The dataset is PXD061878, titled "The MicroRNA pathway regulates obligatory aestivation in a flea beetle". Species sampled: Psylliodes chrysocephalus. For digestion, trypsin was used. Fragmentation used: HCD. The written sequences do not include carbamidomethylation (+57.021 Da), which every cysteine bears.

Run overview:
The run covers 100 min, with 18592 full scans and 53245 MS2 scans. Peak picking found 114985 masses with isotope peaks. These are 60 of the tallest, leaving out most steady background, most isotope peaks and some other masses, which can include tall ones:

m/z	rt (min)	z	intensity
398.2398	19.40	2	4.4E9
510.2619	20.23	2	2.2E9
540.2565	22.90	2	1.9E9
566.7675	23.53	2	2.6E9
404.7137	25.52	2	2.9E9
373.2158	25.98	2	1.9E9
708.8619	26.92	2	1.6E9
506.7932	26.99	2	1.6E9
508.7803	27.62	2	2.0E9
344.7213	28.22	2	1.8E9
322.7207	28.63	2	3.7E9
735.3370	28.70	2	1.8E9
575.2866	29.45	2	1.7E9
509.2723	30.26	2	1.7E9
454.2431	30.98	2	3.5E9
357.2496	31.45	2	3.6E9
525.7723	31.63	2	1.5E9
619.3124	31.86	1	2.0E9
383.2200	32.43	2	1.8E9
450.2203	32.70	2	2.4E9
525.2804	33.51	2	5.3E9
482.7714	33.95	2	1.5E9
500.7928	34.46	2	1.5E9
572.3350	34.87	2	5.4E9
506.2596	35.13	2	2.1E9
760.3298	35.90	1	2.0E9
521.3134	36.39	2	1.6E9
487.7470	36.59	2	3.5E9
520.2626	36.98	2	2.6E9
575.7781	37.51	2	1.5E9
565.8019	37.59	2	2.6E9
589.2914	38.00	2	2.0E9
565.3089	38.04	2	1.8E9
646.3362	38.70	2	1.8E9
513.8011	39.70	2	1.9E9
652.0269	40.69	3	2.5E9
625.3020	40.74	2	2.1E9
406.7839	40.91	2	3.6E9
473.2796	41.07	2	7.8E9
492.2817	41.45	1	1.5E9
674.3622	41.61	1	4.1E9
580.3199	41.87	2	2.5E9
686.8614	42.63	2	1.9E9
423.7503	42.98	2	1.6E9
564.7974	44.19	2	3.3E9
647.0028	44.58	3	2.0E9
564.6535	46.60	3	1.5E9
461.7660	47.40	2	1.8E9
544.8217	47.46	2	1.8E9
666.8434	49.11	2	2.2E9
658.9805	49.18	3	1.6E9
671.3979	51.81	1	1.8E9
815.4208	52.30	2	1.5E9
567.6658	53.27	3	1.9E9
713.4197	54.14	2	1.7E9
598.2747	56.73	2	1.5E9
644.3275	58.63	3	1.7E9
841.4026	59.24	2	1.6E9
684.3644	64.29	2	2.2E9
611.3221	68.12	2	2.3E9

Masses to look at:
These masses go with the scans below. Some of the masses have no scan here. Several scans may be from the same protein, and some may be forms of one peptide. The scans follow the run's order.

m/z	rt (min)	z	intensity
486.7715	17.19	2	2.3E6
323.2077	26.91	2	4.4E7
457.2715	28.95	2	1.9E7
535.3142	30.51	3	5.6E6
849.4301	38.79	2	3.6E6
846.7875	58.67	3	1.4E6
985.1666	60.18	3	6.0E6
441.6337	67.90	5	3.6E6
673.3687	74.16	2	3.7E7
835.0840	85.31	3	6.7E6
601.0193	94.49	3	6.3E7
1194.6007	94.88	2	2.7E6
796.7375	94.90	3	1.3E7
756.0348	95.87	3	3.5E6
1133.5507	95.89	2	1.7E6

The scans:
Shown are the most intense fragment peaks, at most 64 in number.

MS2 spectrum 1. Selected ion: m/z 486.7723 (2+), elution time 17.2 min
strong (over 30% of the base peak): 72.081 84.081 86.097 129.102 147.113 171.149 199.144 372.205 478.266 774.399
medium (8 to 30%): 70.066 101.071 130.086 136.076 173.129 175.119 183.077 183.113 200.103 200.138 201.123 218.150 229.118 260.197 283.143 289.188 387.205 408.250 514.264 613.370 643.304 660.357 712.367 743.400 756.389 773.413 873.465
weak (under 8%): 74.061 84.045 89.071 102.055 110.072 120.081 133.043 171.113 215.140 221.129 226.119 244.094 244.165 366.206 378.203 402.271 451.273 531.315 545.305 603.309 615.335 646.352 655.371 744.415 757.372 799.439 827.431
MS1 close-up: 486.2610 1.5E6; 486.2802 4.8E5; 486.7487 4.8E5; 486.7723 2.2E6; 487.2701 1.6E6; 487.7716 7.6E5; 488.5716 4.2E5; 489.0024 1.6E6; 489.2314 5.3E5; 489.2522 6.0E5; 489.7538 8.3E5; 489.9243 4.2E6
Identified fragments: immonium V = 72.081, immonium E-H2O = 84.045, immonium K-NH3 = 84.081, immonium L/I = 86.097, immonium E = 102.055, y1-H2O = 129.102, y1-NH3 = 130.086, y1 = 147.113, a2 = 171.149, b2 = 199.144, y2-H2O = 200.138, y2-NH3 = 201.123, y2 = 218.150, internal NE = 244.094, y3 = 289.188, y4 = 402.271, y5 = 531.315, y6 = 660.357, y7-H2O = 756.389, y7-NH3 = 757.372, y7 = 774.399, y8 = 873.465
Match: VVNEELAAK (confident, 99%)

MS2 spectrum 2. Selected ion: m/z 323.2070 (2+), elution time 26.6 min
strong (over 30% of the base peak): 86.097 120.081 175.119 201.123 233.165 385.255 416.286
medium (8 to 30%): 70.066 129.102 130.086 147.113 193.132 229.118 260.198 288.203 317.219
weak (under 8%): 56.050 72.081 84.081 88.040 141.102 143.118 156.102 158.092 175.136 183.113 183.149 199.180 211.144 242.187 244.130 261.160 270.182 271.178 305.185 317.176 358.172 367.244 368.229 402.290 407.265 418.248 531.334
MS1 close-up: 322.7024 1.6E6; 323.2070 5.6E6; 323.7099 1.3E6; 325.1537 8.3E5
Identified fragments: -
Match: unassigned

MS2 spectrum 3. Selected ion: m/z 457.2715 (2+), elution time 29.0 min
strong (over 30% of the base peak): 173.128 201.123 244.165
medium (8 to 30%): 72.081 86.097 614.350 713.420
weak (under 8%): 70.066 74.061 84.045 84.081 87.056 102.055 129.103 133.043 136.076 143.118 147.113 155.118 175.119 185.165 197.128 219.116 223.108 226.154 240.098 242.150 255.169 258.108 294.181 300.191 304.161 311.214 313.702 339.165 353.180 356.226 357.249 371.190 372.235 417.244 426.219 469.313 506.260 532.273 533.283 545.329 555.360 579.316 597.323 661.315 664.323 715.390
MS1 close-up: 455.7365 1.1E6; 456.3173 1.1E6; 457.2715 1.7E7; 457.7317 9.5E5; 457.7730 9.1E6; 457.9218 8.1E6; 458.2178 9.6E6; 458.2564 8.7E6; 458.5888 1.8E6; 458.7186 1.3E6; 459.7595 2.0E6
Identified fragments: immonium P = 70.066, immonium Q-NH3 = 84.045, immonium K-NH3 = 84.081, immonium L/I = 86.097, y1-H2O = 129.103, y1 = 147.113, a2 = 173.128, b2 = 201.123, y2-H2O = 226.154, internal LQ = 242.150, y2 = 244.165, y3 = 357.249, y6 = 713.420
Match: LSLQDIPK (unlikely, 25%)
Probably mixed in: KVQLIEEDLER/3 at m/z 457.92, with y1 = 175.119, y2 = 304.161, y3 = 417.244, b4 = 469.313, y4 = 532.273, y5 = 661.315

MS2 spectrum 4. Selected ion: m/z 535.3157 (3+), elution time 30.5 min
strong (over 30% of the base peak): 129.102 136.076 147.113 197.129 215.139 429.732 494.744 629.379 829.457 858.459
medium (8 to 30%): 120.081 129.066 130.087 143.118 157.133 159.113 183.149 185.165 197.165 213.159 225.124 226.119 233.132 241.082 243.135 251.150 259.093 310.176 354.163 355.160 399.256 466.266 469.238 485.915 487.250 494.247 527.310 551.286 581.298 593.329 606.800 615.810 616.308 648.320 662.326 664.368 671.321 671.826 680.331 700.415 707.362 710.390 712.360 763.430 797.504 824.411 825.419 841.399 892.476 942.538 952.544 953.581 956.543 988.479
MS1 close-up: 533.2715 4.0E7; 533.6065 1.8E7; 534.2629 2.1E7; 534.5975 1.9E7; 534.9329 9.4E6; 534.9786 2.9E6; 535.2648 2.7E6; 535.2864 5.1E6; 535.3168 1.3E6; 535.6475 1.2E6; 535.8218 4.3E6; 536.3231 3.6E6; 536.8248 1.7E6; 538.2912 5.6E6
Identified fragments: y1-H2O = 129.102, y1-NH3 = 130.087, y1 = 147.113, b2 = 251.150, y8^2+ = 399.256, b10-H2O^2+ = 487.250, b6 = 707.362, y8 = 797.504, y10 = 953.581
Match: LHNVWGVGGALRPVK isolated at M+1 (possible, 60%)

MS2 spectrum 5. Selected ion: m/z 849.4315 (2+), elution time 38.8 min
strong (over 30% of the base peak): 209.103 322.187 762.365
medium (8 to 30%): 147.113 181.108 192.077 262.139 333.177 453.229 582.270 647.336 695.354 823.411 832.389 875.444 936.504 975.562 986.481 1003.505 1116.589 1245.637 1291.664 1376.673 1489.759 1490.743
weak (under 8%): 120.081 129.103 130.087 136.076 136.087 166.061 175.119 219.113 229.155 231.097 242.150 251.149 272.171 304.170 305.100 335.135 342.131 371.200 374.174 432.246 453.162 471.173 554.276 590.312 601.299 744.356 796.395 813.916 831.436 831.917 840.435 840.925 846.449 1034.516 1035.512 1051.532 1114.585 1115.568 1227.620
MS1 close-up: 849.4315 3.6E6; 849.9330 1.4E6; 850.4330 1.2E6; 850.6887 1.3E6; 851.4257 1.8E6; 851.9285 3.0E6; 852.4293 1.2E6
Identified fragments: y1-H2O = 129.103, y1-NH3 = 130.087, y1 = 147.113, a2 = 181.108, b2 = 209.103, internal IQ = 242.150, internal HI = 251.149, y2 = 262.139, b3 = 322.187, y3 = 333.177, internal IME = 374.174, y4 = 432.246, b4 = 453.229, a5 = 554.276, b5 = 582.270, y6 = 590.312, y7 = 647.336, b6 = 695.354, y8-H2O = 744.356, y8 = 762.365, y15^2+ = 813.916, b7 = 823.411, y9 = 875.444, b8 = 936.504, y10-NH3 = 986.481, y10 = 1003.505, b9 = 1051.532, y11 = 1116.589, y12-H2O = 1227.620, y12 = 1245.637, y13 = 1376.673, y14 = 1489.759
Match: AHIMEIQLN(+0.98)GGTVADK (confident, 99%)

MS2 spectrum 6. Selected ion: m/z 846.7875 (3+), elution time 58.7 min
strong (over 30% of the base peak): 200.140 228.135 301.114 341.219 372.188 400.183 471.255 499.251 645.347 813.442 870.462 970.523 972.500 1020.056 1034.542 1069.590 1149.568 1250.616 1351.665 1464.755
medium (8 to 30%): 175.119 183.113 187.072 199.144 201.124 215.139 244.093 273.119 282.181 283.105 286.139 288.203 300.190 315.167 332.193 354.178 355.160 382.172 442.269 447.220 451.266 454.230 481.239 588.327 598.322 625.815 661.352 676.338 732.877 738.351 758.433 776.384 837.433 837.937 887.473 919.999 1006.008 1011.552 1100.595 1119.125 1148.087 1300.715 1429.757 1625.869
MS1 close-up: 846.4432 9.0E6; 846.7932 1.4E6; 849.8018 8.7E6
Identified fragments: internal VT-H2O = 183.113, internal GE = 187.072, internal VV = 199.144, internal VT = 201.124, internal LT = 215.139, internal DQ = 244.093, a4 = 273.119, internal VVT-H2O = 282.181, b4-H2O = 283.105, internal GEV = 286.139, internal VVT = 300.190, b4 = 301.114, y3-NH3 = 315.167, y3 = 332.193, a5 = 372.188, b5-H2O = 382.172, b5 = 400.183, y4 = 447.220, a6 = 471.255, b6-H2O = 481.239, b6 = 499.251, b7 = 598.322, y6 = 661.352, y7 = 776.384, y15^2+ = 813.442, y16^2+ = 870.462, y17^2+ = 919.999, y18^2+ = 970.523, y9 = 972.500, y19^2+ = 1020.056, y20^2+ = 1069.590, y10 = 1100.595, y21^2+ = 1119.125, y12 = 1300.715, y13 = 1429.757, y15 = 1625.869
Match: GGGEVVVTVNPVESLKPVDLTDQGK isolated at M+1 (confident, 99%)

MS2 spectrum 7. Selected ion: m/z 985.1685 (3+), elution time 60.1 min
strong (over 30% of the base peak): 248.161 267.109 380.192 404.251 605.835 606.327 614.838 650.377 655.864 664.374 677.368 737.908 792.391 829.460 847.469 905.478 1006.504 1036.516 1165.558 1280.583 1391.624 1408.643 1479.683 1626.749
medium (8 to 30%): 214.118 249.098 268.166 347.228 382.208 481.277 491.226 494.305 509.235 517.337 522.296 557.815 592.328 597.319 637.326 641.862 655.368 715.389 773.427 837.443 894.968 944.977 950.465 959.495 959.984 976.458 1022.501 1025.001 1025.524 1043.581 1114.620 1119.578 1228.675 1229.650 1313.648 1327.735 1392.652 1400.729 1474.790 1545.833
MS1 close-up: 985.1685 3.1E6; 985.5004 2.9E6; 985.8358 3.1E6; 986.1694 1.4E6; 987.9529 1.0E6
Identified fragments: internal NV = 214.118, y2 = 248.161, b2-H2O = 249.098, b2 = 267.109, internal PVA = 268.166, y3 = 347.228, b3 = 380.192, internal PVAN = 382.208, y4 = 404.251, internal PVANV = 481.277, b4-H2O = 491.226, b4 = 509.235, y5 = 517.337, b9^2+ = 522.296, b10^2+ = 557.815, b11-H2O^2+ = 605.835, b11-NH3^2+ = 606.327, b11^2+ = 614.838, b5 = 637.326, b12-H2O^2+ = 655.368, b12-NH3^2+ = 655.864, b12^2+ = 664.374, y6 = 677.368, b13^2+ = 737.908, b14^2+ = 773.427, y7 = 792.391, b7-H2O = 829.460, b15^2+ = 837.443, b7 = 847.469, b16^2+ = 894.968, y8 = 905.478, b17^2+ = 959.495, b18^2+ = 1025.001, y9 = 1036.516, b9 = 1043.581, b10 = 1114.620, y10 = 1165.558, b11 = 1228.675, y11 = 1280.583, b12 = 1327.735, y12-NH3 = 1391.624, y12 = 1408.643, b13 = 1474.790, y13 = 1479.683, b14 = 1545.833, y14 = 1626.749
Match: EHLEKPIPVANVFAQDEMIDCIGVTK (confident, 99%)

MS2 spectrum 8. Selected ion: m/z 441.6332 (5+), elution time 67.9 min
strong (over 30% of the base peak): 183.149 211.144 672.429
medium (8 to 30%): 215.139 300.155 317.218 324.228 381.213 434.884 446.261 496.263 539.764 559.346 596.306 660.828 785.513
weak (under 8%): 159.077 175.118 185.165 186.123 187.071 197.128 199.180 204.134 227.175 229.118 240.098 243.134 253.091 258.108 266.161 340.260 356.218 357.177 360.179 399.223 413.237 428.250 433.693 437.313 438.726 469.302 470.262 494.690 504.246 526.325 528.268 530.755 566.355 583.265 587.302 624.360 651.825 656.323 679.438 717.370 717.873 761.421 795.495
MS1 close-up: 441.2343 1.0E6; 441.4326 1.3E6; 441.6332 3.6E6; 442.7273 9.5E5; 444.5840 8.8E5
Identified fragments: a2 = 159.077, y1 = 175.118, b2 = 187.071, b3 = 300.155, internal LIE = 356.218, internal VEQ = 357.177, y9^3+ = 360.179, y6^2+ = 381.213, b4 = 399.223, internal ALVE = 413.237, y7^2+ = 438.726, internal LIEI = 469.302, internal LVEQ = 470.262, y4 = 496.263, y8^2+ = 504.246, b5 = 528.268, y9-H2O^2+ = 530.755, y9^2+ = 539.764, y10-H2O^2+ = 587.302, y10^2+ = 596.306, y5 = 624.360, y11-H2O^2+ = 651.825, b6 = 656.323, y11^2+ = 660.828, y12^2+ = 717.370, y12^2+ isotope = 717.873, y6 = 761.421
Match: DALVEQLIEIAMDHKPSHR isolated at M+2 (confident, 99%)

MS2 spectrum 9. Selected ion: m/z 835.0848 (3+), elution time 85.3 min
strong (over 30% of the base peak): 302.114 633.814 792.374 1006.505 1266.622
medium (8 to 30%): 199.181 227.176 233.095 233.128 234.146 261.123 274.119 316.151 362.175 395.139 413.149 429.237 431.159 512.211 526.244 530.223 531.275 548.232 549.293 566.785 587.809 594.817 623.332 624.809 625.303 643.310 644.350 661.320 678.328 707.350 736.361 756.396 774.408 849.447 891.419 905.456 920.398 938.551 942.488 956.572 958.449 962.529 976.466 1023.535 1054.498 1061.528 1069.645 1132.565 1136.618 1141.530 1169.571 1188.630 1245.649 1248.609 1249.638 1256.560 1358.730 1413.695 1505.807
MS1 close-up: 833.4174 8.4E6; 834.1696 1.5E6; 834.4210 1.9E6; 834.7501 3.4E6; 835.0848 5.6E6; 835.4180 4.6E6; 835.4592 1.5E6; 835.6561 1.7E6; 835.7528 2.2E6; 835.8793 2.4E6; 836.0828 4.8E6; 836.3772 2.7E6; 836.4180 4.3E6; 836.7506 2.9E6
Identified fragments: internal LI-CO = 199.181, internal LI = 227.176, a2 = 233.095, internal PY-CO = 233.128, y2 = 234.146, internal PY = 261.123, internal ISD = 316.151, internal LISD = 429.237, b4-H2O = 431.159, b5-H2O = 530.223, y5-H2O = 531.275, y5 = 549.293, y11-H2O^2+ = 624.809, y11-NH3^2+ = 625.303, y11^2+ = 633.814, b6-H2O = 643.310, b6 = 661.320, y6 = 678.328, y12^2+ = 707.350, b7-H2O = 756.396, b7 = 774.408, y7 = 792.374, y8 = 905.456, b9-H2O = 958.449, b9 = 976.466, y9 = 1006.505, y10 = 1169.571, y11-H2O = 1248.609, y11 = 1266.622, y12 = 1413.695
Match: EMTSVLISDLFPYTINESDISK isolated at M+1 (confident, 99%)

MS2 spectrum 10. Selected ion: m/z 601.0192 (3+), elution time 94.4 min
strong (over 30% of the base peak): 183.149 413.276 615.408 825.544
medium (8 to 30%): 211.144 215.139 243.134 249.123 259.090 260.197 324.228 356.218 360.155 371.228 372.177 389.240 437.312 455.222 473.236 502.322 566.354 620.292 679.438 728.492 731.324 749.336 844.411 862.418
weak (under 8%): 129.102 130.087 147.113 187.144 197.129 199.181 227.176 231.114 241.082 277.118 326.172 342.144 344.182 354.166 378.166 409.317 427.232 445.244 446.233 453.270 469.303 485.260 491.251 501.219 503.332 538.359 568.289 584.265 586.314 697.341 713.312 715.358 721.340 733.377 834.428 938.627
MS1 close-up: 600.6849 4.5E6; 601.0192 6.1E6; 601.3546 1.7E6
Identified fragments: y1-H2O = 129.102, y1-NH3 = 130.087, y1 = 147.113, b2-H2O = 241.082, b2 = 259.090, y2 = 260.197, a3 = 344.182, b3-H2O = 354.166, y3-H2O = 371.228, b3 = 372.177, y3 = 389.240, b4 = 485.260, y4 = 502.322, b10^2+ = 586.314
Match: EQ(+0.98)IIIKTENTKIEIK (probable, 90%)

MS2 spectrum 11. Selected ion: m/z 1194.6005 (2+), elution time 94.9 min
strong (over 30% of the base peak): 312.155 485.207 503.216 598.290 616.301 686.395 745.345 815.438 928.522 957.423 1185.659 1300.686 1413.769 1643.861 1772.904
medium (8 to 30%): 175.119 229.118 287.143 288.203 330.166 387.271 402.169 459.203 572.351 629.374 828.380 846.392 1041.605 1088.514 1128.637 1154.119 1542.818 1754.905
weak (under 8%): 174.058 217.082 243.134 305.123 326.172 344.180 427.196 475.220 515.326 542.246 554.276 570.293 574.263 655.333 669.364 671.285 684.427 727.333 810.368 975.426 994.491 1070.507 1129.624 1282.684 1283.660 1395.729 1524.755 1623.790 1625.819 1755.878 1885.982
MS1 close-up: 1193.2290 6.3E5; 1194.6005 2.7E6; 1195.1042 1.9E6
Identified fragments: b1 = 174.058, y1 = 175.119, internal DT = 217.082, internal ID = 229.118, internal IE = 243.134, b2 = 287.143, y2 = 288.203, internal IDT-H2O = 312.155, internal TIE-H2O = 326.172, internal IDT = 330.166, internal TIE = 344.180, y3 = 387.271, b3 = 402.169, a4 = 475.220, b4-H2O = 485.207, b4 = 503.216, y4 = 515.326, y5 = 572.351, b5-H2O = 598.290, b5 = 616.301, y6 = 629.374, y7-NH3 = 669.364, y7 = 686.395, b6-H2O = 727.333, b6 = 745.345, y8 = 815.438, b7-H2O = 828.380, b7 = 846.392, y9 = 928.522, b8-H2O = 957.423, b8 = 975.426, y10 = 1041.605, b9-H2O = 1070.507, b9 = 1088.514, y11 = 1128.637, y12 = 1185.659, y13-H2O = 1282.684, y13-NH3 = 1283.660, y13 = 1300.686, y14 = 1413.769, y15 = 1542.818, y16 = 1643.861, y17-H2O = 1754.905, y17-NH3 = 1755.878, y17 = 1772.904, y18 = 1885.982
Match: (+42.01)-MIDTIETEIDGSLLEGGGQVLR (confident, 99%)

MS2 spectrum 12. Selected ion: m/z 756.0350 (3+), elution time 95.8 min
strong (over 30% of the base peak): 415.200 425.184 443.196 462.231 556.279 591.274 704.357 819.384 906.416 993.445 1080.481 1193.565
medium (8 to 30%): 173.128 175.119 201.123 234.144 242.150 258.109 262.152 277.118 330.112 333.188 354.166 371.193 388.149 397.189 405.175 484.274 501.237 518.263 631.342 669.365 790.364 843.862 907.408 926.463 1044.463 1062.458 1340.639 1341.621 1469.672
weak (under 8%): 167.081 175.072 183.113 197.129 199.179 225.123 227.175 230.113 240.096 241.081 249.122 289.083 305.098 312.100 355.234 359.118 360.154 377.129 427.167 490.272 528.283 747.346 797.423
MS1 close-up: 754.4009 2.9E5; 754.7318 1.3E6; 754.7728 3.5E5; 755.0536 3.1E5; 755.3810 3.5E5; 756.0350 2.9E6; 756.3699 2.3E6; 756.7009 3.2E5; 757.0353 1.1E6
Identified fragments: internal SL-CO = 173.128, internal SS = 175.072, y1 = 175.119, internal SL-H2O = 183.113, internal LL-CO = 199.179, internal SL = 201.123, internal LL = 227.175, internal QE-CO = 230.113, internal QE-H2O = 240.096, internal LQ = 242.150, internal EF-CO = 249.122, internal QE = 258.109, y2 = 262.152, internal EF = 277.118, b3-H2O = 312.100, b3 = 330.112, y3 = 333.188, internal LLQ = 355.234, internal LQE = 371.193, internal SSSD = 377.129, internal QEF = 405.175, a4 = 415.200, b4-H2O = 425.184, b4 = 443.196, y4 = 462.231, internal LLQE = 484.274, internal LQEF = 518.263, a5 = 528.283, b5 = 556.279, y5 = 591.274, b6 = 669.365, y6 = 704.357, y14-H2O^2+ = 790.364, b7 = 797.423, y7 = 819.384, y8 = 906.416, b8 = 926.463, y9 = 993.445, y10 = 1080.481, y11 = 1193.565, y12 = 1340.639, y13 = 1469.672
Match: (-17.03)-QMSLLLQEFLSSSDIEEASR (confident, 99%)

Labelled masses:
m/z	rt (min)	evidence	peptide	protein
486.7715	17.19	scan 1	VVNEELAAK	Programmed cell death protein 4 (A0A9P0D8A5)
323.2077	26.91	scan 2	unassigned	-
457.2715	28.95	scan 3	LSLQDIPK (only a guess)	NudC domain-containing protein 1 (A0A9P0DEJ3), if the peptide is right
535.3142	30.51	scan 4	LHNVWGVGGALRPVK isolated at M+1 (uncertain)	Programmed cell death protein 4 (A0A9P0D8A5), if the peptide is right
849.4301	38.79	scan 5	AHIMEIQLN(+0.98)GGTVADK	60S ribosomal protein L3 (A0A9P0CJ05)
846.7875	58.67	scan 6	GGGEVVVTVNPVESLKPVDLTDQGK isolated at M+1	RNA 3'-terminal phosphate cyclase (A0A9P0DCR7)
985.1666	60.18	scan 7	EHLEKPIPVANVFAQDEMIDCIGVTK	60S ribosomal protein L3 (A0A9P0CJ05)
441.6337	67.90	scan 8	DALVEQLIEIAMDHKPSHR isolated at M+2	Programmed cell death protein 4 (A0A9P0D8A5)
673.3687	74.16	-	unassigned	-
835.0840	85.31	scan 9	EMTSVLISDLFPYTINESDISK isolated at M+1	Programmed cell death protein 4 (A0A9P0D8A5)
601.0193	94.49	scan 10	EQ(+0.98)IIIKTENTKIEIK	NudC domain-containing protein 1 (A0A9P0DEJ3)
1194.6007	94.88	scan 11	(+42.01)-MIDTIETEIDGSLLEGGGQVLR	RNA 3'-terminal phosphate cyclase (A0A9P0DCR7)
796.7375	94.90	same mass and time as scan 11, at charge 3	(+42.01)-MIDTIETEIDGSLLEGGGQVLR	RNA 3'-terminal phosphate cyclase (A0A9P0DCR7)
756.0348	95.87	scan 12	(-17.03)-QMSLLLQEFLSSSDIEEASR	Programmed cell death protein 4 (A0A9P0D8A5)
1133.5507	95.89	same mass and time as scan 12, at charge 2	(-17.03)-QMSLLLQEFLSSSDIEEASR	Programmed cell death protein 4 (A0A9P0D8A5)

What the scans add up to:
- Scans 1, 8, 9 and 12: 4 peptides of Programmed cell death protein 4 (PSYICH_LOCUS12890, A0A9P0D8A5). These scans cover residues 19-27, 168-208 and 300-319 of its 441 residues. Scan 4 may belong here too.
- Scans 5 and 7: 2 peptides of 60S ribosomal protein L3 (PSYICH_LOCUS1851, A0A9P0CJ05). These scans cover residues 126-141 and 147-172 of its 361 residues.
- Scans 6 and 11: 2 peptides of RNA 3'-terminal phosphate cyclase (PSYICH_LOCUS14539, A0A9P0DCR7). These scans cover residues 1-22 and 165-189 of its 351 residues.